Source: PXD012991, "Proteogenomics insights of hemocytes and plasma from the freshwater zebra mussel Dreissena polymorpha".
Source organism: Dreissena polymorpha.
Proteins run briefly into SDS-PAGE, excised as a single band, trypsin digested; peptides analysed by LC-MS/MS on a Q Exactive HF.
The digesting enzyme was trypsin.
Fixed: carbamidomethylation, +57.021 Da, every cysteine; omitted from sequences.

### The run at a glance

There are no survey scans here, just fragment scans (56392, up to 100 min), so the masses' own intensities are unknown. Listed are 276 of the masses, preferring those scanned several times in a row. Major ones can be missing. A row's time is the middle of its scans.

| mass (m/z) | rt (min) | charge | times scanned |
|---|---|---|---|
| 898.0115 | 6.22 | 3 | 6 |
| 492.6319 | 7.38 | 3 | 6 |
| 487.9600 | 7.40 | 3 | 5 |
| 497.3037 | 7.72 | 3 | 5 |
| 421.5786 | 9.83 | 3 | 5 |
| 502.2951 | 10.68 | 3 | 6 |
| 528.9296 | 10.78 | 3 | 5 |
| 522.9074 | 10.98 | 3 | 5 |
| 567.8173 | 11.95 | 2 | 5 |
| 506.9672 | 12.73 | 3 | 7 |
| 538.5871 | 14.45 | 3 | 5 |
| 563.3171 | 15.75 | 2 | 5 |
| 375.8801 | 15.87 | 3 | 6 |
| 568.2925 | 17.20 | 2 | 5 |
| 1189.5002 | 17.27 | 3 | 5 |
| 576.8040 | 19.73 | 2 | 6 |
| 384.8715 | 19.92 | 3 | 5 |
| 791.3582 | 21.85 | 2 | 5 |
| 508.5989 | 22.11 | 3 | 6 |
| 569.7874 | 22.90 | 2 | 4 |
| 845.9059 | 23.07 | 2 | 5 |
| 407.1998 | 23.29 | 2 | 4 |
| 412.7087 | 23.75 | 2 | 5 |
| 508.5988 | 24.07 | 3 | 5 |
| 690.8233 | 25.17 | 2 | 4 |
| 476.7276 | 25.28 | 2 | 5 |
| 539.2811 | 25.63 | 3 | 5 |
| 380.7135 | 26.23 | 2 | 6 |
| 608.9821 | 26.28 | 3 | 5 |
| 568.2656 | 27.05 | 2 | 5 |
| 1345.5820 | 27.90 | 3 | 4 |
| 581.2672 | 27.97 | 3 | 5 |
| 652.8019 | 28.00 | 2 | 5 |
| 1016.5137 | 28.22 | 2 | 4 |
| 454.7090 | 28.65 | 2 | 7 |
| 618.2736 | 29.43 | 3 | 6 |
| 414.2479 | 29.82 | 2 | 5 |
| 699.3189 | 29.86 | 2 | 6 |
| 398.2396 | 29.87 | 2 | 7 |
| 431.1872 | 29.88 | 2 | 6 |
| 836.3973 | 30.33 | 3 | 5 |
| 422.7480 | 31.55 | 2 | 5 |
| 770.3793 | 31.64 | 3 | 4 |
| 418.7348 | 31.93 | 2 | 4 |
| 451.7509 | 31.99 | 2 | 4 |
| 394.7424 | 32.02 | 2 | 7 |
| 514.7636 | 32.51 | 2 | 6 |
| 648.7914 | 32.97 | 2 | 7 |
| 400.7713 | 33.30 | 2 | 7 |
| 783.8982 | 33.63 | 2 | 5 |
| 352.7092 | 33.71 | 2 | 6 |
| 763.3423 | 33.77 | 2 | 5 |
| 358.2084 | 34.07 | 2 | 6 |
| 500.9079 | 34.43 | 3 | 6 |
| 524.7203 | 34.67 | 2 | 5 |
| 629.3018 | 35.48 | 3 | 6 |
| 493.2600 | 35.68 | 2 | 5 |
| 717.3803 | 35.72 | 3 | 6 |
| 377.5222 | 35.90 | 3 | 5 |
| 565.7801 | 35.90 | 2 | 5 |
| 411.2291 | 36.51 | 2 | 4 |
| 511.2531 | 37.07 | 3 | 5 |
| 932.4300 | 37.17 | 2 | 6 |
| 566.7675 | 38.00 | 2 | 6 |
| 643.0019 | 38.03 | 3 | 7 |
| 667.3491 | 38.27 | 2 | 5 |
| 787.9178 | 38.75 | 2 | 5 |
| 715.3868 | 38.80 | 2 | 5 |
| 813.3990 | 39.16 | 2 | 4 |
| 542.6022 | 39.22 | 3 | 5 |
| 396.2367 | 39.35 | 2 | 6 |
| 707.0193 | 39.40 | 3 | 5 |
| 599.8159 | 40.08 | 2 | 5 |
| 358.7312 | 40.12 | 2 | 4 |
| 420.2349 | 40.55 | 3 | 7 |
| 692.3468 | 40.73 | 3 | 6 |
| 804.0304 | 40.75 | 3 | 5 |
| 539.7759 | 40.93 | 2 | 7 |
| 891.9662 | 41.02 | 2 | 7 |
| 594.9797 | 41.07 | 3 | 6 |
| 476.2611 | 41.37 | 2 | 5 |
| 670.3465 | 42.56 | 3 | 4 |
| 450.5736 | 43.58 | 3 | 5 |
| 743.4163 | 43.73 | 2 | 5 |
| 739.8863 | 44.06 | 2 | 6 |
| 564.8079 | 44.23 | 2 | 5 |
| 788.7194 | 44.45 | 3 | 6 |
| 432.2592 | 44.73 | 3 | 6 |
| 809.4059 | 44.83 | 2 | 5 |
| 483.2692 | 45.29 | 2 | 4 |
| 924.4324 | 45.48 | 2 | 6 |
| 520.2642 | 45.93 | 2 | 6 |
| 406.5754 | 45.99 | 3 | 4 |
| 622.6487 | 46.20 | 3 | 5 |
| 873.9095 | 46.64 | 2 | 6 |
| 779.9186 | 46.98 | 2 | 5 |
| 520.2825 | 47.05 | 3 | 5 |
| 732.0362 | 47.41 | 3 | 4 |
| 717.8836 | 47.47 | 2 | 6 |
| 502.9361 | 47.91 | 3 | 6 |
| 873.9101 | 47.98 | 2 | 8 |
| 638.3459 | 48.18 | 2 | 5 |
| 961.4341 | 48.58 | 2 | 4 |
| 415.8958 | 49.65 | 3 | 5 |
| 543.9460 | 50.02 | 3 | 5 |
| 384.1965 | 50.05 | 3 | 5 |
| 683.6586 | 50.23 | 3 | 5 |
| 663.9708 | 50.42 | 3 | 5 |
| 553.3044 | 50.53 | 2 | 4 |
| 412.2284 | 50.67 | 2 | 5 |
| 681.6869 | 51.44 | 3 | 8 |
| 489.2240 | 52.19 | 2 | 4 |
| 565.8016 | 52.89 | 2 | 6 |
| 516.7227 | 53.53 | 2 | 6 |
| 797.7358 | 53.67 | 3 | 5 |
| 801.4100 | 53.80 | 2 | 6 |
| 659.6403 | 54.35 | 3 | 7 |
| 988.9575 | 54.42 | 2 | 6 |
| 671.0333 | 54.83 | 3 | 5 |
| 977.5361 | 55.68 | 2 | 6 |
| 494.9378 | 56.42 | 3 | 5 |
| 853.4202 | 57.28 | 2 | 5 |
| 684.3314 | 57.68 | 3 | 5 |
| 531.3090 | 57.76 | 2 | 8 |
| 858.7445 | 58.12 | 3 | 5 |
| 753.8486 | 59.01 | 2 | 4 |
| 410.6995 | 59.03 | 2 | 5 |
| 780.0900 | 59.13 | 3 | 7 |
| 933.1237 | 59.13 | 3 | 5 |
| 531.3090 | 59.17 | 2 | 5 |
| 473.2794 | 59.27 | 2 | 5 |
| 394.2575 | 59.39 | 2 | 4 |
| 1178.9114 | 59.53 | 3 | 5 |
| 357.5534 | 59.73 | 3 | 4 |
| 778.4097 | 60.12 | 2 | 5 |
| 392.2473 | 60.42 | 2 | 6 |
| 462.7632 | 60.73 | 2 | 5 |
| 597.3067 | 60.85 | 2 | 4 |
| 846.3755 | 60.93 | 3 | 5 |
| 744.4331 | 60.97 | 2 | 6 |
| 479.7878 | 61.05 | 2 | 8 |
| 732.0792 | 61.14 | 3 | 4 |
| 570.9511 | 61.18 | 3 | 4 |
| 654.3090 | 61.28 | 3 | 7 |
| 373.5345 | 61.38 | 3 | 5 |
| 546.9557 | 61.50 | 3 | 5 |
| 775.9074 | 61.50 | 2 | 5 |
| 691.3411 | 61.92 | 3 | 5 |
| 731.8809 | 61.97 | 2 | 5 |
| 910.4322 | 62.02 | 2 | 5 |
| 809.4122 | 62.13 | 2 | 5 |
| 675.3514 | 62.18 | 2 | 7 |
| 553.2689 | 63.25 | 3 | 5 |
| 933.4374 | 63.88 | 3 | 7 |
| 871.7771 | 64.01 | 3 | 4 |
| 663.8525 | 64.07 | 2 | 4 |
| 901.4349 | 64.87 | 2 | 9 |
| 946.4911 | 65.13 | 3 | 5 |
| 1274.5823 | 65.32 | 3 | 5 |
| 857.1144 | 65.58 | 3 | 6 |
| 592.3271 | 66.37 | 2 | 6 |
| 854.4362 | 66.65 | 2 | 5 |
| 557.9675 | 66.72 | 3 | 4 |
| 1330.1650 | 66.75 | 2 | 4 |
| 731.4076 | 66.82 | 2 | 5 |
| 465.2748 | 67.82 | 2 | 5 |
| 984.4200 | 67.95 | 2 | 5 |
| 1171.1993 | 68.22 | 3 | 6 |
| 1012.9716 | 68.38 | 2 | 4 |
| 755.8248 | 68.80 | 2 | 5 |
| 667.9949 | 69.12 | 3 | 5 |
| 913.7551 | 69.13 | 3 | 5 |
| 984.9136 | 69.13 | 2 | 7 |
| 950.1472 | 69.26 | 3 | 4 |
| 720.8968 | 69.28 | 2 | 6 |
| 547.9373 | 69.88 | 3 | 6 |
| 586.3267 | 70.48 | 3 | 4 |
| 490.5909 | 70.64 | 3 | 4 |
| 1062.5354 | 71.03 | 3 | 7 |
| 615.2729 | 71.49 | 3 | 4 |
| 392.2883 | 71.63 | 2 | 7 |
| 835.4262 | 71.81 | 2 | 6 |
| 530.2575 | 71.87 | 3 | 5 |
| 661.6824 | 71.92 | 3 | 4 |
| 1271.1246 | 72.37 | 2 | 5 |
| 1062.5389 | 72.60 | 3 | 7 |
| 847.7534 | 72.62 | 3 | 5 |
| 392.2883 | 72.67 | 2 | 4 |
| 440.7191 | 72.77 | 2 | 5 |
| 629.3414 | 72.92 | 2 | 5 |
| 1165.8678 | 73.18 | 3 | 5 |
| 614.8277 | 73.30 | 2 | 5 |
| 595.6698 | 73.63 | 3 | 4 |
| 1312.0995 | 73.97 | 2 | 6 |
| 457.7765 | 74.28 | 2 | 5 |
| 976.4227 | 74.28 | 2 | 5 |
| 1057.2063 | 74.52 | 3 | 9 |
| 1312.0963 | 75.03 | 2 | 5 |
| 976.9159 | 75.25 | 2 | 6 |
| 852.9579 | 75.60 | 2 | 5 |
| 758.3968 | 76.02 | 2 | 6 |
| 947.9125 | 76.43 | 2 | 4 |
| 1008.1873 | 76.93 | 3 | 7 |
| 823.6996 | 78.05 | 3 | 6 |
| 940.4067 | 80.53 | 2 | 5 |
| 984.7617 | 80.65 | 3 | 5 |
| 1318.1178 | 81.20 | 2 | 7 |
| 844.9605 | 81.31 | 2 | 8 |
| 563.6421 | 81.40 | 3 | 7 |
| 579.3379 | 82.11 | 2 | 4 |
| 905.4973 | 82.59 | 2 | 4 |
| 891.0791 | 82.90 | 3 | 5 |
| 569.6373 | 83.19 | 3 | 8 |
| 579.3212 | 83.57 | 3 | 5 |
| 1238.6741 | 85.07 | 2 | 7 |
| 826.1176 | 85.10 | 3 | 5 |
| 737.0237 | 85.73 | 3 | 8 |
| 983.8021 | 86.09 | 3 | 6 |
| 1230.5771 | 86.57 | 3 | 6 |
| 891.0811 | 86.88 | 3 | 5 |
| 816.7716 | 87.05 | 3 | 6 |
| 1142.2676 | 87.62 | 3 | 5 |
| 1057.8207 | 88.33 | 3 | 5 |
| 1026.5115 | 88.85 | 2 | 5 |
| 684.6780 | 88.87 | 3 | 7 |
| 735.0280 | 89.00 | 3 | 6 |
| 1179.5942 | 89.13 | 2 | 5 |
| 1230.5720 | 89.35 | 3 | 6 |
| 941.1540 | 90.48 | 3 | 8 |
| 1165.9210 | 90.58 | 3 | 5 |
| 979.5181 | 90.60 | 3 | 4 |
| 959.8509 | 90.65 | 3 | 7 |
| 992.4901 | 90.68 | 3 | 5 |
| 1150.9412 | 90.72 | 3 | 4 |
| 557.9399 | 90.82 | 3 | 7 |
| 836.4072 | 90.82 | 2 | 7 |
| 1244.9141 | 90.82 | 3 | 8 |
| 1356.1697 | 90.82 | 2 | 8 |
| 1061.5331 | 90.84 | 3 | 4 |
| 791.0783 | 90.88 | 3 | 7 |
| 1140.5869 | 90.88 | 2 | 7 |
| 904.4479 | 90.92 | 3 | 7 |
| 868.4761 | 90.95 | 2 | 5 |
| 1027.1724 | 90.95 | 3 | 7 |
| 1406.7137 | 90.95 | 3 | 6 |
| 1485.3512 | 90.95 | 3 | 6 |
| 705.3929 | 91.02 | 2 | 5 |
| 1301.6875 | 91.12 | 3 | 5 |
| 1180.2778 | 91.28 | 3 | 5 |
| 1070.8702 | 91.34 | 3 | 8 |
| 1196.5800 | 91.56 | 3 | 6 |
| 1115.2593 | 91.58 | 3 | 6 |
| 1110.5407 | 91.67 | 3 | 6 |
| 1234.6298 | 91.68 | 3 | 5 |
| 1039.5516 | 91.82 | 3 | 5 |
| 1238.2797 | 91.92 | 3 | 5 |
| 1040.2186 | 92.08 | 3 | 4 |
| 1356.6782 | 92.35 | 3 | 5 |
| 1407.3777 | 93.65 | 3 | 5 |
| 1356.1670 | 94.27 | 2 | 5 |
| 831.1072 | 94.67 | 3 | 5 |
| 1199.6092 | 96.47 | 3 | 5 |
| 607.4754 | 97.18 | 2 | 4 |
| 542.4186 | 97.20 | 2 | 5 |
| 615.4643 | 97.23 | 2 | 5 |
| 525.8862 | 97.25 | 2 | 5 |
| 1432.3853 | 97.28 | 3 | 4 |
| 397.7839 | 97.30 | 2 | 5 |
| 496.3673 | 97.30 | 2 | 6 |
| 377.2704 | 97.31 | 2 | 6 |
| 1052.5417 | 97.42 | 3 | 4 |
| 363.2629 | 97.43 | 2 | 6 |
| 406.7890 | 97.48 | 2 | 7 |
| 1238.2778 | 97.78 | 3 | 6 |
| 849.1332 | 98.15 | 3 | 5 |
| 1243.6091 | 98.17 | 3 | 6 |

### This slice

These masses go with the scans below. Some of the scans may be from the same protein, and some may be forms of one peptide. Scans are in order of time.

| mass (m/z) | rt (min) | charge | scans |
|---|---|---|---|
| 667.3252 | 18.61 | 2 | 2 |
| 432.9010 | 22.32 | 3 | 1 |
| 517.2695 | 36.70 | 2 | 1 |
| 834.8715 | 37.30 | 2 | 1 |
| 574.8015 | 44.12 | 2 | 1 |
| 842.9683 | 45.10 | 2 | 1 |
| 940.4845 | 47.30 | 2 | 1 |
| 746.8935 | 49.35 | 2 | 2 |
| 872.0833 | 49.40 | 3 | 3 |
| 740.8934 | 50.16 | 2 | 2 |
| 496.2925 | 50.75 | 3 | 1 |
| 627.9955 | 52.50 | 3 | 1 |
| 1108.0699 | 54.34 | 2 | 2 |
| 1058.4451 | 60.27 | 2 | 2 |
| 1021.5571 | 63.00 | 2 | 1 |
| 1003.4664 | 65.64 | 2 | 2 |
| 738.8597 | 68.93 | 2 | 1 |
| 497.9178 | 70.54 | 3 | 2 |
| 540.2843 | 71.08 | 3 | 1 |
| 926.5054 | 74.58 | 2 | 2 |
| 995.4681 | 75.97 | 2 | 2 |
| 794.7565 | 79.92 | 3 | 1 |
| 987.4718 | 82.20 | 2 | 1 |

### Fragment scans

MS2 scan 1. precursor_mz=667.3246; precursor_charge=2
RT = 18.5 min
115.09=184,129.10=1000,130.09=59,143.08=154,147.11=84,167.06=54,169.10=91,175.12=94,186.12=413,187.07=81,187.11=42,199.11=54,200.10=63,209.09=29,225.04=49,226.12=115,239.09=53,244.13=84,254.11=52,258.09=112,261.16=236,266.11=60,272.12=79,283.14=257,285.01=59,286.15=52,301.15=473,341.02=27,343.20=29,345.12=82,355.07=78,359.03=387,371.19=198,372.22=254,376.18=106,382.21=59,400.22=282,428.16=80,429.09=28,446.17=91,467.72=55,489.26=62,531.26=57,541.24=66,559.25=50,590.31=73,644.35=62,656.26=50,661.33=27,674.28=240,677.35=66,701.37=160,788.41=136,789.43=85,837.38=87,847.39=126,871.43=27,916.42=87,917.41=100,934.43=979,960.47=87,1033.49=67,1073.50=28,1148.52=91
Putative peptide: GKDVPCSTIDNK
Certainty: 99%
Alternatives: nothing close
Protein: Uncharacterized protein (DPMN_118122, A0A9D4JN80)
Fragment matches:
m/z 129.10: y1-H2O
m/z 130.09: y1-NH3
m/z 147.11: y1
m/z 169.10: b2-NH3
m/z 186.12: b2
m/z 244.13: y2-NH3
m/z 258.09: internal PC
m/z 261.16: y2
m/z 283.14: b3-H2O
m/z 301.15: b3
m/z 343.20: internal KDV
m/z 345.12: internal PCS
m/z 372.22: a4
m/z 376.18: y3
m/z 382.21: b4-H2O
m/z 400.22: b4
m/z 446.17: internal PCST
m/z 467.72: y8²⁺
m/z 489.26: y4
m/z 559.25: internal PCSTI
m/z 590.31: y5
m/z 674.28: internal PCSTID
m/z 677.35: y6
m/z 837.38: y7
m/z 916.42: y8-H2O
m/z 917.41: y8-NH3
m/z 934.43: y8
m/z 1033.49: y9
m/z 1073.50: b10
m/z 1148.52: y10

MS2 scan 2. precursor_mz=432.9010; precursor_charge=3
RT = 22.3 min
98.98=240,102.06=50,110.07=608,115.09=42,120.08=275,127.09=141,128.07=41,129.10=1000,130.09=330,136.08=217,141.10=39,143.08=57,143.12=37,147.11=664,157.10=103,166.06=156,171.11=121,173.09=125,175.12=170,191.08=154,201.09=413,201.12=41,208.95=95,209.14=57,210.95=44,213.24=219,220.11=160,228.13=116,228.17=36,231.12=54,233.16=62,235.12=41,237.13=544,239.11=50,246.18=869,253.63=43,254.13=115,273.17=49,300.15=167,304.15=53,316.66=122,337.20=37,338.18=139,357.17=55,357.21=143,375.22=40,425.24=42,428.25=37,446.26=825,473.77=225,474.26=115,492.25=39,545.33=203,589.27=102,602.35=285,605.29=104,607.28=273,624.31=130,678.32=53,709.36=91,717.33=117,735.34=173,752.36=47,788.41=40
Putative peptide: VHTK[Carbamyl]DAGVAEVK
Certainty: 90%
Alternatives: nothing close
Protein: Uncharacterized protein (DPMN_118122, A0A9D4JN80)
Fragment matches:
m/z 102.06: Imm-E
m/z 110.07: Imm-H
m/z 129.10: y1-H2O
m/z 130.09: y1-NH3
m/z 143.12: internal VA-CO
m/z 147.11: y1
m/z 157.10: internal GV
m/z 171.11: internal VA
m/z 173.09: internal AE-CO
m/z 201.09: internal AE
m/z 209.14: a2
m/z 228.13: internal AGV
m/z 228.17: y2-H2O
m/z 237.13: b2
m/z 239.11: internal HT
m/z 246.18: y2
m/z 273.17: y5²⁺
m/z 300.15: internal VAE
m/z 304.15: b5-NH3²⁺
m/z 337.20: y7²⁺
m/z 338.18: b3
m/z 357.21: y3-H2O
m/z 375.22: y3
m/z 428.25: y4-H2O
m/z 446.26: y4
m/z 492.25: b4-NH3
m/z 545.33: y5
m/z 602.35: y6
m/z 607.28: b5-NH3
m/z 624.31: b5
m/z 678.32: b6-NH3
m/z 735.34: b7-NH3
m/z 752.36: b7
m/z 788.41: y8

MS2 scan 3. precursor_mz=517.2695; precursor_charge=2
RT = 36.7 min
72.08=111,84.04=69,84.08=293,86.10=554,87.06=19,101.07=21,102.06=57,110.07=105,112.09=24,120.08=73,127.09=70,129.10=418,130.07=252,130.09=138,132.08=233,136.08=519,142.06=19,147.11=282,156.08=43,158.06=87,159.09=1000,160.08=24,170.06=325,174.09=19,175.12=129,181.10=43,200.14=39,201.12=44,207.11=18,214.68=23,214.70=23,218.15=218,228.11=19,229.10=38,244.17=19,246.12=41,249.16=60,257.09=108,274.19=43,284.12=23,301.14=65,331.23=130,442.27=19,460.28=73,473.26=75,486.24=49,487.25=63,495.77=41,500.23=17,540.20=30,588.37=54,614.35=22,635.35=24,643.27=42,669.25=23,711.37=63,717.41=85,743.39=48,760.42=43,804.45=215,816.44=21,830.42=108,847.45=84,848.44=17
Putative peptide: WSEK[Carbamyl]EIAK
Certainty: 75%
Alternatives: [Carbamyl]-WSEKEIAK (5%)
Same sequence; the site is what is uncertain.
Protein: Uncharacterized protein (DPMN_118122, A0A9D4JN80), if the peptide is right
Fragment matches (first sequence):
m/z 84.04: Imm-E-H2O
m/z 84.08: Imm-K-NH3
m/z 86.10: Imm-L/I
m/z 102.06: Imm-E
m/z 129.10: y1-H2O
m/z 130.09: y1-NH3
m/z 147.11: y1
m/z 159.09: Imm-W
m/z 200.14: y2-H2O
m/z 201.12: y2-NH3
m/z 218.15: y2
m/z 246.12: a2
m/z 331.23: y3
m/z 442.27: y4-H2O
m/z 460.28: y4
m/z 614.35: y5-NH3
m/z 743.39: y6-NH3
m/z 760.42: y6
m/z 830.42: y7-NH3
m/z 847.45: y7

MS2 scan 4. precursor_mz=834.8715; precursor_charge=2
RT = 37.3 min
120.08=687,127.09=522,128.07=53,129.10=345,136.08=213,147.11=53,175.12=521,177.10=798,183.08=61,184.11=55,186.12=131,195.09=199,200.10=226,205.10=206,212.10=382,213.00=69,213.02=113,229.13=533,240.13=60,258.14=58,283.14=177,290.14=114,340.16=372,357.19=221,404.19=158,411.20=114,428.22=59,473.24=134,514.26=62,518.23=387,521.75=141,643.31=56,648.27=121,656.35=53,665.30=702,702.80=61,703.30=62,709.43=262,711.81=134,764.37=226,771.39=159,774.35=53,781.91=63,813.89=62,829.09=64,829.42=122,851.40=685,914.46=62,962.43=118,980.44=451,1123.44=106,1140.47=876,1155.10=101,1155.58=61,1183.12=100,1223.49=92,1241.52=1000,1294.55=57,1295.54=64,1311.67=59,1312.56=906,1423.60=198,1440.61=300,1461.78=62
Putative peptide: GK[Carbamyl]QATCESVFNNDR
Certainty: 60%
Alternatives: [Carbamyl]-GKQATCESVFNNDR (30%)
Same sequence; the site is what is uncertain.
Protein: Uncharacterized protein (DPMN_118122, A0A9D4JN80)
Fragment matches (first sequence):
m/z 120.08: Imm-F
m/z 175.12: y1
m/z 200.10: internal QA
m/z 212.10: b2-NH3
m/z 229.13: b2
m/z 290.14: y2
m/z 340.16: b3-NH3
m/z 357.19: b3
m/z 404.19: y3
m/z 411.20: b4-NH3
m/z 428.22: b4
m/z 518.23: y4
m/z 648.27: y5-NH3
m/z 665.30: y5
m/z 711.81: y12-H2O²⁺
m/z 764.37: y6
m/z 851.40: y7
m/z 962.43: y8-H2O
m/z 980.44: y8
m/z 1123.44: y9-NH3
m/z 1140.47: y9
m/z 1241.52: y10
m/z 1294.55: y11-H2O
m/z 1295.54: y11-H2O iso1
m/z 1312.56: y11
m/z 1423.60: y12-NH3
m/z 1440.61: y12

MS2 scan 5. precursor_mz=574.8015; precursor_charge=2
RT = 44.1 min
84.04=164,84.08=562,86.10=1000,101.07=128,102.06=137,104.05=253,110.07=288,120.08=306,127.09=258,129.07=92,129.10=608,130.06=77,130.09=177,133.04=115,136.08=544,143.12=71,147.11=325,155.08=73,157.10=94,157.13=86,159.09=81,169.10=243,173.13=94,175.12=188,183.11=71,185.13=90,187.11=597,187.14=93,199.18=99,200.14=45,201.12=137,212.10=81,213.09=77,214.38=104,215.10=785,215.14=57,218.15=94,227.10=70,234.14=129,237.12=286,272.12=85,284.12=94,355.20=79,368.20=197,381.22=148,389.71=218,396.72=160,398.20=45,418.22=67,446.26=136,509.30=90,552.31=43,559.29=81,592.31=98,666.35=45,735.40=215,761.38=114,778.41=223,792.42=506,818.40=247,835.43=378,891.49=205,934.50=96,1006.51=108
Putative peptide: VDVGPEK[Carbamyl]FSK
Certainty: 85%
Alternatives: nothing close
Protein: Uncharacterized protein (DPMN_118122, A0A9D4JN80)
Fragment matches:
m/z 84.04: Imm-E-H2O
m/z 84.08: Imm-K-NH3
m/z 102.06: Imm-E
m/z 120.08: Imm-F
m/z 129.10: y1-H2O
m/z 130.09: y1-NH3
m/z 147.11: y1
m/z 187.11: a2
m/z 215.10: b2
m/z 234.14: y2
m/z 272.12: internal DVG
m/z 284.12: internal GPE
m/z 381.22: y3
m/z 389.71: y6²⁺
m/z 398.20: internal PEK[Carbamyl]
m/z 418.22: y7²⁺
m/z 552.31: y4
m/z 761.38: y6-NH3
m/z 778.41: y6
m/z 818.40: y7-NH3
m/z 835.43: y7
m/z 934.50: y8

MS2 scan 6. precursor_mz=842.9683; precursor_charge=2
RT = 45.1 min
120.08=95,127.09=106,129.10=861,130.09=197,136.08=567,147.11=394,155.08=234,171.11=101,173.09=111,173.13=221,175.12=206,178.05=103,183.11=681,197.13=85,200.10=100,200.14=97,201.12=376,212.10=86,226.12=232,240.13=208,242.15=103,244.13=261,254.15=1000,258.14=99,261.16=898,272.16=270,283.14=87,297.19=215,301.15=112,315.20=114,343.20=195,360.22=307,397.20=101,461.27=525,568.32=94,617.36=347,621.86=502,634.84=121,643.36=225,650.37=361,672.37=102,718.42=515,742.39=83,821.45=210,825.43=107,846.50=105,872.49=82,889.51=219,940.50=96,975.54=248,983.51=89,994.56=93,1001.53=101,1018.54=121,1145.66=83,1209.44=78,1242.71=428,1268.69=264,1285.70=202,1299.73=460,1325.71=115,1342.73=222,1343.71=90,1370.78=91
Putative peptide: none found

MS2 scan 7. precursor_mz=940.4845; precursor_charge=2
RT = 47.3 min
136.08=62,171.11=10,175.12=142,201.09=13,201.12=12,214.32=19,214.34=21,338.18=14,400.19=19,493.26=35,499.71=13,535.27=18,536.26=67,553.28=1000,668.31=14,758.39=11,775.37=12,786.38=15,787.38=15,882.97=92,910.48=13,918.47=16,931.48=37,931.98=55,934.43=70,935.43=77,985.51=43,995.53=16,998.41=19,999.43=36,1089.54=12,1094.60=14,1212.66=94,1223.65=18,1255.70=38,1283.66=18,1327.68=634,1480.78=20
Putative peptide: DAGRGTVEVTILDPSGHR
Certainty: 90%
Alternatives: nothing close
Protein: Uncharacterized protein (DPMN_118122, A0A9D4JN80)
Fragment matches:
m/z 175.12: y1
m/z 201.12: internal TV
m/z 400.19: b4
m/z 535.27: y5-H2O
m/z 536.26: y5-NH3
m/z 553.28: y5
m/z 668.31: y6
m/z 786.38: b8
m/z 882.97: y17²⁺
m/z 931.48: parent-H2O²⁺
m/z 931.98: parent-NH3²⁺
m/z 995.53: y9
m/z 1094.60: y10
m/z 1212.66: b12
m/z 1223.65: y11
m/z 1327.68: b13
m/z 1480.78: y14

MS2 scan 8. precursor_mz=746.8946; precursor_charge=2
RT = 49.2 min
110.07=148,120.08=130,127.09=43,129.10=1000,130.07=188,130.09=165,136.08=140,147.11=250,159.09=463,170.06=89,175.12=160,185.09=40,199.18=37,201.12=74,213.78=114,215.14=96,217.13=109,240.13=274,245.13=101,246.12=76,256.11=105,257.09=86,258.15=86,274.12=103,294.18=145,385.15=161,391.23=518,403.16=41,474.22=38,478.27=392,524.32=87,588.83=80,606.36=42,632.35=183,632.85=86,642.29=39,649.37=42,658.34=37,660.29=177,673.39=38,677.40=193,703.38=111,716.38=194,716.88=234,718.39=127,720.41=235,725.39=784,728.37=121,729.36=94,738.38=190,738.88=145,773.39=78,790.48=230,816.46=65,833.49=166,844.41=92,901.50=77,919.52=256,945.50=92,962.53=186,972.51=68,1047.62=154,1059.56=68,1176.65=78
Putative peptide: WSEKEIAK[Carbamyl]SPFK
Certainty: 90%
Alternatives: nothing close
Protein: Uncharacterized protein (DPMN_118122, A0A9D4JN80)
Fragment matches:
m/z 120.08: Imm-F
m/z 129.10: y1-H2O
m/z 130.09: y1-NH3
m/z 147.11: y1
m/z 159.09: Imm-W
m/z 246.12: a2
m/z 256.11: b2-H2O
m/z 274.12: b2
m/z 294.18: y2
m/z 385.15: b3-H2O
m/z 391.23: y3
m/z 403.16: b3
m/z 474.22: internal SEKE
m/z 478.27: y4
m/z 642.29: b5-H2O
m/z 649.37: y5
m/z 660.29: b5
m/z 703.38: y6-NH3
m/z 720.41: y6
m/z 738.38: parent-NH3²⁺
m/z 773.39: b6
m/z 816.46: y7-NH3
m/z 833.49: y7
m/z 945.50: y8-NH3
m/z 962.53: y8

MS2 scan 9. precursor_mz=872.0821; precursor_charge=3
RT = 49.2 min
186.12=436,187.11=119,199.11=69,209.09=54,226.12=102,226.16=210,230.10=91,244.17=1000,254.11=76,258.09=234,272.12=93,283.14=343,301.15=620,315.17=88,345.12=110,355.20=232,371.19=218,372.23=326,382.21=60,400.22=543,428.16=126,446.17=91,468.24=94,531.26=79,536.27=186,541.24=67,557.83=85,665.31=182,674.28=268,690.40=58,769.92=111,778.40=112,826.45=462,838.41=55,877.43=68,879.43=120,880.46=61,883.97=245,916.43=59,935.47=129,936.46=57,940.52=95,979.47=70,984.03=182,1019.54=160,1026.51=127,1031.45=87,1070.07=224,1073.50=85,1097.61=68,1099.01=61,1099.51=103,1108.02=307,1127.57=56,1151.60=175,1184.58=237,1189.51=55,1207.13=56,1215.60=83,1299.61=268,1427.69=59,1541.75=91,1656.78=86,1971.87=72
Compared with scan 1, this peptide measures about 1280.59 Da heavier. Shared peaks include that scan's b2, b3, b4 and b10. Shifted by that mass, divided by the ion's charge: scan 1's y2 to 1541.75 (y13 here), y3 to 1656.78 (y14 here), y8²⁺ to 1108.02 (y19²⁺ here).
Putative peptide: GKDVPCSTIDNKDGTFTIEYEPK
Certainty: 99%
Alternatives: nothing close
Protein: Uncharacterized protein (DPMN_118122, A0A9D4JN80)
Fragment matches:
m/z 186.12: b2
m/z 187.11: y3²⁺
m/z 226.16: y2-H2O
m/z 230.10: internal PC-CO
m/z 244.17: y2
m/z 258.09: internal PC
m/z 283.14: b3-H2O
m/z 301.15: b3
m/z 345.12: internal PCS
m/z 355.20: y3-H2O
m/z 372.23: a4
m/z 382.21: b4-H2O
m/z 400.22: b4
m/z 446.17: internal PCST
m/z 536.27: y4
m/z 665.31: y5
m/z 674.28: internal PCSTID
m/z 778.40: y6
m/z 979.47: y17²⁺
m/z 1026.51: y8
m/z 1073.50: b10
m/z 1099.01: y19-H2O²⁺
m/z 1099.51: y19-H2O²⁺ iso1
m/z 1108.02: y19²⁺
m/z 1184.58: y10
m/z 1299.61: y11
m/z 1541.75: y13
m/z 1656.78: y14

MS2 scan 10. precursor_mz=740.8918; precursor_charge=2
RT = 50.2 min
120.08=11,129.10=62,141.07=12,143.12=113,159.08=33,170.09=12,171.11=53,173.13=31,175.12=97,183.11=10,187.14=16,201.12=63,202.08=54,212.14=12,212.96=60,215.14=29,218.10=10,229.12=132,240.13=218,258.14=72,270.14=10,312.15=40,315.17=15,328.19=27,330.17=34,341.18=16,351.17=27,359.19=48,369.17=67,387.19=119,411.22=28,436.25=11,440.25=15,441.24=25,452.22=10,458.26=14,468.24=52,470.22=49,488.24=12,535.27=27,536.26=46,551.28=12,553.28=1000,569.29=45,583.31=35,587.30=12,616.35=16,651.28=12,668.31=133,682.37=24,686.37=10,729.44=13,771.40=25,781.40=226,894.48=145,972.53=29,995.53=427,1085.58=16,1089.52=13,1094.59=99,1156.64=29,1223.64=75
Relative to scan 7, the neutral mass is about 399.19 Da lighter. Shared peaks include scan 7's y1, y5, y6, y9, y10 and y11.
Putative peptide: GTVEVTILDPSGHR
Certainty: 99%
Alternatives: nothing close
Protein: Uncharacterized protein (DPMN_118122, A0A9D4JN80)
Fragment matches:
m/z 141.07: b2-H2O
m/z 159.08: b2
m/z 173.13: internal TV-CO
m/z 175.12: y1
m/z 183.11: internal TV-H2O
m/z 187.14: internal TI-CO
m/z 201.12: internal TV
m/z 215.14: internal TI
m/z 229.12: internal VE
m/z 240.13: b3-H2O
m/z 258.14: b3
m/z 312.15: internal TVE-H2O
m/z 328.19: internal VEV
m/z 330.17: internal TVE
m/z 359.19: a4
m/z 369.17: b4-H2O
m/z 387.19: b4
m/z 468.24: b5-H2O
m/z 535.27: y5-H2O
m/z 536.26: y5-NH3
m/z 553.28: y5
m/z 569.29: b6-H2O
m/z 587.30: b6
m/z 651.28: y6-NH3
m/z 668.31: y6
m/z 682.37: b7-H2O
m/z 781.40: y7
m/z 894.48: y8
m/z 995.53: y9
m/z 1094.59: y10
m/z 1223.64: y11

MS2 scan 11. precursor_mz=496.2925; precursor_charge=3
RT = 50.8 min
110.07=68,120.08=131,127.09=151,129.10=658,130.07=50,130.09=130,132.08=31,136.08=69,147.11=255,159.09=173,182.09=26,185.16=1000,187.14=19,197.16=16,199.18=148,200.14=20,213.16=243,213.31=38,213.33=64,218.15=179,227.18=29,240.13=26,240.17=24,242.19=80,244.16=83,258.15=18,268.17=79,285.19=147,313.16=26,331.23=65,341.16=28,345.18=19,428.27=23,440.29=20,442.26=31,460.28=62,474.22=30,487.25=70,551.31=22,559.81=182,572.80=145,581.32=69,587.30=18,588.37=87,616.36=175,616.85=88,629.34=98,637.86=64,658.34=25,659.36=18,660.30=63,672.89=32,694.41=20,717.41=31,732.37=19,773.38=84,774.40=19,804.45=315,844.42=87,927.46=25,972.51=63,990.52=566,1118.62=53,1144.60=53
Putative peptide: VIIK[Carbamyl]WSEKEIAK
Certainty: 75%
Alternatives: nothing close
Protein: Uncharacterized protein (DPMN_118122, A0A9D4JN80), if the peptide is right
Fragment matches:
m/z 129.10: y1-H2O
m/z 130.09: y1-NH3
m/z 147.11: y1
m/z 159.09: Imm-W
m/z 185.16: a2
m/z 199.18: internal II-CO
m/z 200.14: y2-H2O
m/z 213.16: b2
m/z 218.15: y2
m/z 227.18: internal II
m/z 240.13: internal EK-H2O
m/z 240.17: b4-H2O²⁺
m/z 258.15: internal EK
m/z 285.19: internal IK[Carbamyl]
m/z 331.23: y3
m/z 345.18: internal SEK
m/z 442.26: y4-H2O
m/z 460.28: y4
m/z 474.22: internal SEKE
m/z 487.25: y8-NH3²⁺
m/z 572.80: y9-NH3²⁺
m/z 581.32: y9²⁺
m/z 588.37: y5
m/z 629.34: y10-NH3²⁺
m/z 637.86: y10²⁺
m/z 694.41: y11²⁺
m/z 717.41: y6
m/z 804.45: y7
m/z 972.51: y8-H2O
m/z 990.52: y8
m/z 1144.60: y9-NH3

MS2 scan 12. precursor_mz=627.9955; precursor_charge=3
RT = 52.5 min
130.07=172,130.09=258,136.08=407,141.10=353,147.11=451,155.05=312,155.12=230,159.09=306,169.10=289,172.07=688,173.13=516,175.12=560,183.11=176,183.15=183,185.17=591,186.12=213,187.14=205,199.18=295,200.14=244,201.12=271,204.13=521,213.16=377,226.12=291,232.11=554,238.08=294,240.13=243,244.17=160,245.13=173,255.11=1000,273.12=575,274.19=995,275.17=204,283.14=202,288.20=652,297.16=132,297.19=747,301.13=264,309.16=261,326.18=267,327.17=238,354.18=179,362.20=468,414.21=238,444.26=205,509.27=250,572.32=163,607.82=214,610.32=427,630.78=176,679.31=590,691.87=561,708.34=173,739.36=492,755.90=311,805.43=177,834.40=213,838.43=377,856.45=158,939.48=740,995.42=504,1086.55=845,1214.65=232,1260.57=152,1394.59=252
Putative peptide: GNTVGAPAKFTVETFSAGK
Certainty: 99%
Alternatives: nothing close
Protein: Uncharacterized protein (DPMN_118122, A0A9D4JN80)
Fragment matches:
m/z 130.09: y1-NH3
m/z 141.10: internal AP-CO
m/z 147.11: y1
m/z 155.05: b2-NH3
m/z 169.10: internal AP
m/z 172.07: b2
m/z 173.13: internal TV-CO
m/z 183.11: internal TV-H2O
m/z 186.12: y2-H2O
m/z 200.14: internal AK
m/z 201.12: internal TV
m/z 204.13: y2
m/z 226.12: internal GAP
m/z 240.13: internal APA
m/z 245.13: a3
m/z 255.11: b3-H2O
m/z 273.12: b3
m/z 275.17: y3
m/z 297.16: internal GAPA
m/z 297.19: internal PAK
m/z 354.18: b4-H2O
m/z 362.20: y4
m/z 444.26: internal PAKF
m/z 509.27: y5
m/z 607.82: y11²⁺
m/z 610.32: y6
m/z 691.87: y13²⁺
m/z 739.36: y7
m/z 755.90: y15²⁺
m/z 805.43: y16²⁺
m/z 838.43: y8
m/z 939.48: y9
m/z 1086.55: y10
m/z 1214.65: y11

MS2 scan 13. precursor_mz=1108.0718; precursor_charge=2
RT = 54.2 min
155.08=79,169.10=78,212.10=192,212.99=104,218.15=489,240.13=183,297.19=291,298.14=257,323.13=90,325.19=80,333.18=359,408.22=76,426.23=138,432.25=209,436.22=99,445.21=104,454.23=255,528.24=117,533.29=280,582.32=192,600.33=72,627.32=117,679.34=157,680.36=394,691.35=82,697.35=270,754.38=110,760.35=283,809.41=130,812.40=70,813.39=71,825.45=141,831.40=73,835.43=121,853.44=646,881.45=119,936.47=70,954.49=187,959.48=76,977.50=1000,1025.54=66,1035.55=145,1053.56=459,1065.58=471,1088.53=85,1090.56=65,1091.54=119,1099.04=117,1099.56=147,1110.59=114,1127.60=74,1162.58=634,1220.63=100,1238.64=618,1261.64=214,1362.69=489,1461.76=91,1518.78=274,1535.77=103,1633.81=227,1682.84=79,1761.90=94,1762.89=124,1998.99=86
Putative peptide: GPGLEKDGVTVGQPAEFTVDAK
Certainty: 90%
Alternatives: nothing close
Protein: Uncharacterized protein (DPMN_118122, A0A9D4JN80)
Fragment matches:
m/z 155.08: b2
m/z 169.10: internal PA
m/z 212.10: b3
m/z 218.15: y2
m/z 297.19: a4
m/z 298.14: internal PAE
m/z 325.19: b4
m/z 333.18: y3
m/z 426.23: a5
m/z 432.25: y4
m/z 436.22: b5-H2O
m/z 445.21: internal PAEF
m/z 454.23: b5
m/z 533.29: y5
m/z 582.32: b6
m/z 679.34: b7-H2O
m/z 680.36: y6
m/z 697.35: b7
m/z 754.38: b8
m/z 809.41: y7
m/z 825.45: a9
m/z 835.43: b9-H2O
m/z 853.44: b9
m/z 881.45: y17²⁺
m/z 936.47: b10-H2O
m/z 954.49: b10
m/z 959.48: y9-H2O
m/z 977.50: y9
m/z 1035.55: b11-H2O
m/z 1053.56: b11
m/z 1088.53: y10-NH3
m/z 1099.56: parent-NH3²⁺
m/z 1110.59: b12
m/z 1162.58: y11
m/z 1220.63: b13-H2O
m/z 1238.64: b13
m/z 1261.64: y12
m/z 1362.69: y13
m/z 1461.76: y14
m/z 1518.78: y15
m/z 1535.77: b16
m/z 1633.81: y16
m/z 1682.84: b17
m/z 1761.90: y17
m/z 1762.89: y17 iso1

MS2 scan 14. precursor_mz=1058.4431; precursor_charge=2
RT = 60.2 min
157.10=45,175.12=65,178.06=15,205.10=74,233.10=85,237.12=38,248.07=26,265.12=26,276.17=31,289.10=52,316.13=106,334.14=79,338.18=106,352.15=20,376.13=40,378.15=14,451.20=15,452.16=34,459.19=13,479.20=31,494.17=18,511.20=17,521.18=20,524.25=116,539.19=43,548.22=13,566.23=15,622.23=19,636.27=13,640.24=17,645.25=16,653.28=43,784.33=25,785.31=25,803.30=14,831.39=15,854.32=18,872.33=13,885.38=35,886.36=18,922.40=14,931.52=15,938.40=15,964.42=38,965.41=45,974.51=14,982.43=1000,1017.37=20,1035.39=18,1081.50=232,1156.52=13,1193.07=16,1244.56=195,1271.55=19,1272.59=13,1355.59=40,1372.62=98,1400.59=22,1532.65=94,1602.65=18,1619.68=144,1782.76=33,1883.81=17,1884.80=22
Putative peptide: TMTYSCQYVPTMEGEYR
Certainty: 99%
Alternatives: nothing close
Protein: Uncharacterized protein (DPMN_118122, A0A9D4JN80)
Fragment matches:
m/z 175.12: y1
m/z 205.10: a2
m/z 233.10: b2
m/z 237.12: internal TY-CO
m/z 248.07: internal SC
m/z 265.12: internal TY
m/z 289.10: internal CQ
m/z 316.13: b3-H2O
m/z 334.14: b3
m/z 338.18: y2
m/z 352.15: internal TYS
m/z 376.13: internal SCQ
m/z 452.16: internal CQY
m/z 479.20: b4-H2O
m/z 524.25: y4
m/z 539.19: internal YSCQ
m/z 566.23: b5-H2O
m/z 636.27: y5-NH3
m/z 645.25: internal PTMEGE
m/z 653.28: y5
m/z 784.33: y6
m/z 854.32: b7-H2O
m/z 872.33: b7
m/z 885.38: y7
m/z 964.42: y8-H2O
m/z 965.41: y8-NH3
m/z 982.43: y8
m/z 1017.37: b8-H2O
m/z 1035.39: b8
m/z 1081.50: y9
m/z 1244.56: y10
m/z 1355.59: y11-NH3
m/z 1372.62: y11
m/z 1532.65: y12
m/z 1602.65: y13-NH3
m/z 1619.68: y13
m/z 1782.76: y14
m/z 1883.81: y15
m/z 1884.80: y15 iso1

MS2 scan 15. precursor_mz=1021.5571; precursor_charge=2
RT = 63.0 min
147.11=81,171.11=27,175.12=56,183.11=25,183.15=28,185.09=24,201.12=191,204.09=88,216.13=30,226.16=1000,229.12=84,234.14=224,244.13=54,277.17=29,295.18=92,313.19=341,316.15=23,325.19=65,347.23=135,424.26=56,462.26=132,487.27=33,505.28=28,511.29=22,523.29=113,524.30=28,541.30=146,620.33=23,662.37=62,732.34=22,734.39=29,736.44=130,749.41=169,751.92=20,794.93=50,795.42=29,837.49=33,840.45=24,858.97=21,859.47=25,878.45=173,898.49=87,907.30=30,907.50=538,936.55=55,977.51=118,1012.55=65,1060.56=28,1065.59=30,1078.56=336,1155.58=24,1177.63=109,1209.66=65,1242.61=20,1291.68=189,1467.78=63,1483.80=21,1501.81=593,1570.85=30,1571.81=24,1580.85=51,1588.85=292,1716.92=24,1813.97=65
Putative peptide: EVPKSPINVTVESSIDLSK
Certainty: 99%
Alternatives: nothing close
Protein: Uncharacterized protein (DPMN_118122, A0A9D4JN80)
Fragment matches:
m/z 147.11: y1
m/z 185.09: internal SP
m/z 201.12: a2
m/z 216.13: y2-H2O
m/z 226.16: internal PK
m/z 229.12: b2
m/z 234.14: y2
m/z 295.18: internal PKS-H2O
m/z 313.19: internal PKS
m/z 316.15: internal VES
m/z 325.19: internal PIN
m/z 347.23: y3
m/z 424.26: internal PINV
m/z 462.26: y4
m/z 523.29: b5-H2O
m/z 541.30: b5
m/z 620.33: b6-H2O
m/z 662.37: y6
m/z 734.39: b14²⁺
m/z 749.41: y7
m/z 794.93: y15²⁺
m/z 858.97: y16²⁺
m/z 859.47: y16²⁺ iso1
m/z 878.45: y8
m/z 898.49: y17-H2O²⁺
m/z 907.50: y17²⁺
m/z 977.51: y9
m/z 1012.55: parent-H2O²⁺
m/z 1060.56: y10-H2O
m/z 1065.59: b10
m/z 1078.56: y10
m/z 1177.63: y11
m/z 1291.68: y12
m/z 1467.78: b14
m/z 1483.80: y14-H2O
m/z 1501.81: y14
m/z 1570.85: y15-H2O
m/z 1571.81: y15-NH3
m/z 1580.85: b15
m/z 1588.85: y15
m/z 1716.92: y16
m/z 1813.97: y17

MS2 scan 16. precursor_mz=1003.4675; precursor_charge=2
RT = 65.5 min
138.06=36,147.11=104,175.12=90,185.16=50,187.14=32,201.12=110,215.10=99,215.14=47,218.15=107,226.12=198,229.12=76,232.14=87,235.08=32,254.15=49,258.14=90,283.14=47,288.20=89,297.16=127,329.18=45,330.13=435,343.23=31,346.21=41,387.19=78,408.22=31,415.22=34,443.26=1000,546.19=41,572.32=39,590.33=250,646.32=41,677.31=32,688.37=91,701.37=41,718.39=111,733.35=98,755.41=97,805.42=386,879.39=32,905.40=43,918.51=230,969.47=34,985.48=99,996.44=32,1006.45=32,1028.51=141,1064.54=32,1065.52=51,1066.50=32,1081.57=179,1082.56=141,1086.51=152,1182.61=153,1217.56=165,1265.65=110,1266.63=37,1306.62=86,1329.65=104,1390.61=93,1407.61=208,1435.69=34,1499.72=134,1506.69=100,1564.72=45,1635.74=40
Putative peptide: VDDLSM[Oxidation]M[Oxidation]TYLSQFPQAK
Certainty: 99%
Alternatives: nothing close
Protein: Uncharacterized protein (DPMN_118122, A0A9D4JN80)
Fragment matches:
m/z 147.11: y1
m/z 201.12: y2-NH3
m/z 215.10: b2
m/z 218.15: y2
m/z 226.12: internal PQ
m/z 229.12: internal DL
m/z 235.08: internal SM[Oxidation]
m/z 297.16: internal PQA
m/z 329.18: y3-NH3
m/z 330.13: b3
m/z 346.21: y3
m/z 443.26: y4
m/z 590.33: y5
m/z 701.37: y6-NH3
m/z 718.39: y6
m/z 805.42: y7
m/z 918.51: y8
m/z 1064.54: y9-NH3
m/z 1081.57: y9
m/z 1182.61: y10
m/z 1265.65: y11-CH4SO
m/z 1329.65: y11
m/z 1499.72: y13-CH4SO

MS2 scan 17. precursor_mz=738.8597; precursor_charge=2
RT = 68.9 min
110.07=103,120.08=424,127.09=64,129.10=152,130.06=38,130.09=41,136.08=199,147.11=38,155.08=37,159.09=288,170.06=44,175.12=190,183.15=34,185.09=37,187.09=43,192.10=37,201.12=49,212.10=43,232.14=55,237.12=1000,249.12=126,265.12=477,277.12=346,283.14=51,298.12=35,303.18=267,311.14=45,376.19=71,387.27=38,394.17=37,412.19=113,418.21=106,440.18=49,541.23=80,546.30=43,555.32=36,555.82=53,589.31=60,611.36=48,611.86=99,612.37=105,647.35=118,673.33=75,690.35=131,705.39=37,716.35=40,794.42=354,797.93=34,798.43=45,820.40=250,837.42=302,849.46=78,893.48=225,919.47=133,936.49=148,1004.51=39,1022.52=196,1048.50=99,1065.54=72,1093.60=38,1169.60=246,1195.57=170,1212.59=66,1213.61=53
Putative peptide: TYFEVFTK[Carbamyl]DAGR
Certainty: 90%
Alternatives: nothing close
Protein: Uncharacterized protein (DPMN_118122, A0A9D4JN80)
Fragment matches:
m/z 120.08: Imm-F
m/z 136.08: Imm-Y
m/z 175.12: y1
m/z 232.14: y2
m/z 237.12: a2
m/z 249.12: internal FT
m/z 265.12: b2
m/z 277.12: internal FE
m/z 283.14: internal YF-CO
m/z 303.18: y3
m/z 311.14: internal YF
m/z 376.19: internal FEV
m/z 394.17: b3-H2O
m/z 412.19: b3
m/z 418.21: y4
m/z 440.18: internal YFE
m/z 541.23: b4
m/z 589.31: y5
m/z 673.33: y6-NH3
m/z 690.35: y6
m/z 820.40: y7-NH3
m/z 837.42: y7
m/z 919.47: y8-NH3
m/z 936.49: y8
m/z 1048.50: y9-NH3
m/z 1065.54: y9
m/z 1195.57: y10-NH3

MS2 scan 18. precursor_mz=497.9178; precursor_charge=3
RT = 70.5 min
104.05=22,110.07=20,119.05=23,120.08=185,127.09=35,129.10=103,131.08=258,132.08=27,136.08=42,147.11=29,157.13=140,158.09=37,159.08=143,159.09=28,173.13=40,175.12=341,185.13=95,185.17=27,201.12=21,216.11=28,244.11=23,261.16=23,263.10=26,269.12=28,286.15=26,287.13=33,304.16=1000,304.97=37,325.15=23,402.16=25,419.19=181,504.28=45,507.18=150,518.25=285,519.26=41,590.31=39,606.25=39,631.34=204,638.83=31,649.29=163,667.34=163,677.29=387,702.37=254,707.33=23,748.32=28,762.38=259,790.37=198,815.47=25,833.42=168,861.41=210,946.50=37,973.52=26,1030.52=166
Putative peptide: SAGPGDVAIALVDER plus a sodium ion in place of a proton (+21.982 Da), site not determined
Certainty: 90%
Alternatives: nothing close
Protein: Uncharacterized protein (DPMN_118122, A0A9D4JN80)
Fragment matches:
m/z 131.08: a2
m/z 157.13: internal AI-CO
m/z 158.09: y1-NH3
m/z 159.08: b2
m/z 175.12: y1
m/z 185.13: internal AI
m/z 286.15: y2-H2O
m/z 287.13: y2-NH3
m/z 304.16: y2
m/z 402.16: y3-NH3
m/z 419.19: y3
m/z 507.18: b6
m/z 518.25: y4
m/z 590.31: y11²⁺
m/z 606.25: b7
m/z 631.34: y5
m/z 638.83: y12²⁺
m/z 649.29: a8
m/z 667.34: y13²⁺
m/z 677.29: b8
m/z 702.37: y6
m/z 762.38: a9
m/z 790.37: b9
m/z 815.47: y7
m/z 833.42: a10
m/z 861.41: b10

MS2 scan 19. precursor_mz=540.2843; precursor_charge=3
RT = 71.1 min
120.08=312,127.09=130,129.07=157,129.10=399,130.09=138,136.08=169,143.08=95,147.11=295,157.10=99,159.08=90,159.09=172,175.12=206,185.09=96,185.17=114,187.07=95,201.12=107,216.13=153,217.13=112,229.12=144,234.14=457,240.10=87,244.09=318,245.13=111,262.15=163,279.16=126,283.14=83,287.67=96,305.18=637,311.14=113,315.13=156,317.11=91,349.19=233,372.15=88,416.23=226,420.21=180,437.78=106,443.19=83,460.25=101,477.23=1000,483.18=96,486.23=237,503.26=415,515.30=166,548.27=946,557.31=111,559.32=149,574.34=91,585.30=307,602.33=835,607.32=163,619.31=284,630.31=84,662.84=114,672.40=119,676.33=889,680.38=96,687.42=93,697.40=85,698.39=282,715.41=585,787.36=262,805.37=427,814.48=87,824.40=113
Putative peptide: SPFK[Carbamyl]VLVEGAAGDASK
Certainty: 85%
Alternatives: nothing close
Protein: Uncharacterized protein (DPMN_118122, A0A9D4JN80)
Fragment matches:
m/z 120.08: Imm-F
m/z 129.07: internal GA
m/z 129.10: y1-H2O
m/z 130.09: y1-NH3
m/z 143.08: internal AA
m/z 147.11: y1
m/z 157.10: a2
m/z 159.08: internal AS
m/z 185.09: b2
m/z 187.07: internal EG
m/z 201.12: internal VE-CO
m/z 216.13: y2-H2O
m/z 217.13: internal PF-CO
m/z 229.12: internal VE
m/z 234.14: y2
m/z 244.09: internal AGD
m/z 245.13: internal PF
m/z 305.18: y3
m/z 315.13: internal AAGD
m/z 416.23: internal PFK[Carbamyl]
m/z 420.21: y4
m/z 477.23: y5
m/z 486.23: b4-NH3
m/z 503.26: b4
m/z 515.30: internal PFK[Carbamyl]V
m/z 548.27: y6
m/z 574.34: a5
m/z 585.30: b5-NH3
m/z 602.33: b5
m/z 619.31: y7
m/z 676.33: y8
m/z 687.42: a6
m/z 697.40: b6-H2O
m/z 698.39: b6-NH3
m/z 715.41: b6
m/z 787.36: y9-H2O
m/z 805.37: y9
m/z 814.48: b7

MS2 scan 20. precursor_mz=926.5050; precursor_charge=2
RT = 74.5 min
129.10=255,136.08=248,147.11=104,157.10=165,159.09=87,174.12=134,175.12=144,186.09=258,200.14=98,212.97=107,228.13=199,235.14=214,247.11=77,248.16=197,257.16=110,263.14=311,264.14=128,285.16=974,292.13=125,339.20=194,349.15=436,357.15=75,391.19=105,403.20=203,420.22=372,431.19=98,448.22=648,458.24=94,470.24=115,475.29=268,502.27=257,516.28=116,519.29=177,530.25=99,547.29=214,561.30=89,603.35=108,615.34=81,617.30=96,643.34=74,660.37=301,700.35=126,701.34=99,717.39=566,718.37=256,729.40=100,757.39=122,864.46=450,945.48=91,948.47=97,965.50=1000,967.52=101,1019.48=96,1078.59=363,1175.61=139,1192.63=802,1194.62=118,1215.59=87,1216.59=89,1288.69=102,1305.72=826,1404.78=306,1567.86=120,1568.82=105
Putative peptide: VGQYVINITFGGQNITK
Certainty: 99%
Alternatives: nothing close
Protein: Uncharacterized protein (DPMN_118122, A0A9D4JN80)
Fragment matches:
m/z 129.10: a2
m/z 136.08: Imm-Y
m/z 147.11: y1
m/z 157.10: b2
m/z 186.09: internal GQ
m/z 200.14: internal IN-CO
m/z 228.13: internal IN
m/z 235.14: internal YV-CO
m/z 248.16: y2
m/z 257.16: a3
m/z 263.14: internal YV
m/z 264.14: internal QY-CO
m/z 285.16: b3
m/z 292.13: internal QY
m/z 349.15: internal GQY
m/z 357.15: internal GGQN
m/z 391.19: internal QYV
m/z 420.22: a4
m/z 431.19: b4-NH3
m/z 448.22: b4
m/z 475.29: y4
m/z 519.29: a5
m/z 547.29: b5
m/z 603.35: y5
m/z 643.34: b6-NH3
m/z 660.37: b6
m/z 717.39: y7
m/z 757.39: b7-NH3
m/z 864.46: y8
m/z 948.47: y9-NH3
m/z 965.50: y9
m/z 1078.59: y10
m/z 1175.61: b11-NH3
m/z 1192.63: b11
m/z 1288.69: y12-NH3
m/z 1305.72: y12
m/z 1404.78: y13
m/z 1567.86: y14

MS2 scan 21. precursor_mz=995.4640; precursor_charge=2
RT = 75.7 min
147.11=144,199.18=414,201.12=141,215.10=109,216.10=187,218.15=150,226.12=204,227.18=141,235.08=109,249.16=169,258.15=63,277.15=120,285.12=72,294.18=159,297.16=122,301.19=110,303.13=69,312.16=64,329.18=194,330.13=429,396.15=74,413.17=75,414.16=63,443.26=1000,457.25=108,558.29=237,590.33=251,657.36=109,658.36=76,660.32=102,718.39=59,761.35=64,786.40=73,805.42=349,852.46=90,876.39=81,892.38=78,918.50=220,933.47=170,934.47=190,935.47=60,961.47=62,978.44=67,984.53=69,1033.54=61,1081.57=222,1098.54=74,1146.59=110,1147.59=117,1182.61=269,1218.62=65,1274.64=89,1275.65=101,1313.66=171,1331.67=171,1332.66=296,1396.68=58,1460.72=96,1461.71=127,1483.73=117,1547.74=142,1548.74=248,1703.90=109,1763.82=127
Compared with scan 16, this peptide measures about 16.01 Da lighter. Shared peaks include that scan's y2, y4, y5, y6, y7, y8, y9 and y10. Moved by the same mass: scan 16's y11 to 1313.66.
Putative peptide: VDDLSM[Oxidation]MTYLSQFPQAK
Certainty: 95%
Alternatives: nothing close
Protein: Uncharacterized protein (DPMN_118122, A0A9D4JN80)
Fragment matches:
m/z 147.11: y1
m/z 201.12: y2-NH3
m/z 215.10: b2
m/z 216.10: internal SQ
m/z 218.15: y2
m/z 226.12: internal PQ
m/z 235.08: internal SM[Oxidation]
m/z 249.16: internal YL-CO
m/z 277.15: internal YL
m/z 297.16: internal PQA
m/z 329.18: y3-NH3
m/z 330.13: b3
m/z 443.26: y4
m/z 590.33: y5
m/z 718.39: y6
m/z 805.42: y7
m/z 918.50: y8
m/z 1081.57: y9
m/z 1182.61: y10
m/z 1313.66: y11
m/z 1483.73: y13-CH4SO
m/z 1547.74: y13
m/z 1548.74: y13 iso1

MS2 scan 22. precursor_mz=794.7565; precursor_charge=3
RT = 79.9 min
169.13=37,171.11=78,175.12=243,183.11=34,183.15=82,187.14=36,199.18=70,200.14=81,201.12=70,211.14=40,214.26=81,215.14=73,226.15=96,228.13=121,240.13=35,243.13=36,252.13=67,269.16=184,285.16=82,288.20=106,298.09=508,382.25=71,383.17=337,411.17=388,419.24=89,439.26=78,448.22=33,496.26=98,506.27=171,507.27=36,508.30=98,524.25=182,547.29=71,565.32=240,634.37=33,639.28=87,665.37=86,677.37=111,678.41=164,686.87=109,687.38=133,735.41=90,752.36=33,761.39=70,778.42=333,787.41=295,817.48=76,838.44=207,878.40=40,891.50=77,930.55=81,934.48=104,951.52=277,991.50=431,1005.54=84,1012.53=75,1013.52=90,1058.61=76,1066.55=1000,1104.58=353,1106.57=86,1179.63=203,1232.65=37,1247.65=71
Relative to scan 20, this peptide measures about 530.25 Da heavier. Shared peaks include that scan's b3, b4 and b5. Shifted by that mass: scan 20's y1 to 677.37 (y5 here), y2 to 778.42 (y6 here), y4 to 1005.54 (y8 here), y7 to 1247.65 (y11 here).
Putative peptide: VGQYVINITFGGQNITK[Carbamyl]SPFR
Certainty: 90%
Alternatives: nothing close
Protein: Uncharacterized protein (DPMN_118122, A0A9D4JN80)
Fragment matches:
m/z 175.12: y1
m/z 285.16: b3
m/z 419.24: y3
m/z 448.22: b4
m/z 506.27: y4
m/z 547.29: b5
m/z 677.37: y5
m/z 761.39: y6-NH3
m/z 778.42: y6
m/z 891.50: y7
m/z 1005.54: y8
m/z 1104.58: b20²⁺
m/z 1232.65: b12-NH3
m/z 1247.65: y11

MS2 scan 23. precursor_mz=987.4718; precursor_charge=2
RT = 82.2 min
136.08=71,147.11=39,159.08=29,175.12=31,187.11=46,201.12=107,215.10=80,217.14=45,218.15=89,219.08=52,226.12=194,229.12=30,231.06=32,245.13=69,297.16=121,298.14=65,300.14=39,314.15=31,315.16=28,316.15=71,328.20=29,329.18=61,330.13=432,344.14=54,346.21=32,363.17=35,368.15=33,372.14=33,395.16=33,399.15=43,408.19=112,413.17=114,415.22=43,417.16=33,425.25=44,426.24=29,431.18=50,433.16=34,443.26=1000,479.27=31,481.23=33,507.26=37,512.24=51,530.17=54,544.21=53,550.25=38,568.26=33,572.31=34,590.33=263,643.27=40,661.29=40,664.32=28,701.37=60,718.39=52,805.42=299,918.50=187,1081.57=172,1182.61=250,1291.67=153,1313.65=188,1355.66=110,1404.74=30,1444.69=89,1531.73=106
Compared with scan 21, the neutral mass is about 15.98 Da lighter. Recurring here: scan 21's y4, y5, y6, y7, y8, y9, y10 and y11. Moved by the same mass: scan 21's y13 to 1531.73.
Putative peptide: VDDLSMMTYLSQFPQAK
Certainty: 99%
Alternatives: nothing close
Protein: Uncharacterized protein (DPMN_118122, A0A9D4JN80)
Fragment matches:
m/z 136.08: Imm-Y
m/z 147.11: y1
m/z 187.11: a2
m/z 201.12: y2-NH3
m/z 215.10: b2
m/z 218.15: y2
m/z 219.08: internal SM
m/z 226.12: internal PQ
m/z 229.12: internal DL
m/z 231.06: internal DD
m/z 297.16: internal PQA
m/z 298.14: internal DLS-H2O
m/z 316.15: internal DLS
m/z 328.20: y3-H2O
m/z 329.18: y3-NH3
m/z 330.13: b3
m/z 344.14: internal DDL
m/z 346.21: y3
m/z 363.17: internal SQF
m/z 425.25: y4-H2O
m/z 426.24: y4-NH3
m/z 431.18: internal DDLS
m/z 443.26: y4
m/z 512.24: b5-H2O
m/z 590.33: y5
m/z 643.27: b6-H2O
m/z 661.29: b6
m/z 701.37: y6-NH3
m/z 718.39: y6
m/z 805.42: y7
m/z 918.50: y8
m/z 1081.57: y9
m/z 1182.61: y10
m/z 1313.65: y11
m/z 1444.69: y12
m/z 1531.73: y13

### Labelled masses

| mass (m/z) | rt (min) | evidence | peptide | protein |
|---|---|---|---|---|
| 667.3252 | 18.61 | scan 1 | GKDVPCSTIDNK | Uncharacterized protein (A0A9D4JN80) |
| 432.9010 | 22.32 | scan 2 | VHTK[Carbamyl]DAGVAEVK | Uncharacterized protein (A0A9D4JN80) |
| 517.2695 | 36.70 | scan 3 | WSEK[Carbamyl]EIAK (uncertain) | Uncharacterized protein (A0A9D4JN80), if the peptide is right |
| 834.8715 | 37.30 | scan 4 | GK[Carbamyl]QATCESVFNNDR (site uncertain) | Uncharacterized protein (A0A9D4JN80) |
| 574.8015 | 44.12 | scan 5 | VDVGPEK[Carbamyl]FSK | Uncharacterized protein (A0A9D4JN80) |
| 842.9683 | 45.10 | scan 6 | not assigned | - |
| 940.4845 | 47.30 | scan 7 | DAGRGTVEVTILDPSGHR | Uncharacterized protein (A0A9D4JN80) |
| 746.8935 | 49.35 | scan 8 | WSEKEIAK[Carbamyl]SPFK | Uncharacterized protein (A0A9D4JN80) |
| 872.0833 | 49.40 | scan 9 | GKDVPCSTIDNKDGTFTIEYEPK | Uncharacterized protein (A0A9D4JN80) |
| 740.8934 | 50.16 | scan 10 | GTVEVTILDPSGHR | Uncharacterized protein (A0A9D4JN80) |
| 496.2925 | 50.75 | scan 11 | VIIK[Carbamyl]WSEKEIAK (uncertain) | Uncharacterized protein (A0A9D4JN80), if the peptide is right |
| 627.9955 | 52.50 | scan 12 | GNTVGAPAKFTVETFSAGK | Uncharacterized protein (A0A9D4JN80) |
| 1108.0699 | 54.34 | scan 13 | GPGLEKDGVTVGQPAEFTVDAK | Uncharacterized protein (A0A9D4JN80) |
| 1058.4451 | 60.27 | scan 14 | TMTYSCQYVPTMEGEYR | Uncharacterized protein (A0A9D4JN80) |
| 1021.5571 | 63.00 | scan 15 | EVPKSPINVTVESSIDLSK | Uncharacterized protein (A0A9D4JN80) |
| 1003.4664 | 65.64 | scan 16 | VDDLSM[Oxidation]M[Oxidation]TYLSQFPQAK | Uncharacterized protein (A0A9D4JN80) |
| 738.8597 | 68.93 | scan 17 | TYFEVFTK[Carbamyl]DAGR | Uncharacterized protein (A0A9D4JN80) |
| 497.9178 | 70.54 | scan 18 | SAGPGDVAIALVDER, carrying a sodium ion in place of a proton (+21.982 Da) at an undetermined site | Uncharacterized protein (A0A9D4JN80) |
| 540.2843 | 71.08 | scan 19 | SPFK[Carbamyl]VLVEGAAGDASK | Uncharacterized protein (A0A9D4JN80) |
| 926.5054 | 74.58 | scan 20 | VGQYVINITFGGQNITK | Uncharacterized protein (A0A9D4JN80) |
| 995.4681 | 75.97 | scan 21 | VDDLSM[Oxidation]MTYLSQFPQAK | Uncharacterized protein (A0A9D4JN80) |
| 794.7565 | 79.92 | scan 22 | VGQYVINITFGGQNITK[Carbamyl]SPFR | Uncharacterized protein (A0A9D4JN80) |
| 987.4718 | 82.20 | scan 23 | VDDLSMMTYLSQFPQAK | Uncharacterized protein (A0A9D4JN80) |

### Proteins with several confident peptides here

- Scans 1, 2, 4, 5, 7, 8, 9, 10, 12, 13, 14, 15, 16, 17, 18, 19, 20, 21, 22 and 23: 18 peptides of Uncharacterized protein (DPMN_118122, A0A9D4JN80). These scans cover residues 25-41, 68-86, 98-128, 133-156, 175-200, 279-290, 324-354, 454-475, 572-609 and 624-642 of its 3838 residues. Scans 3 and 11 may belong here too.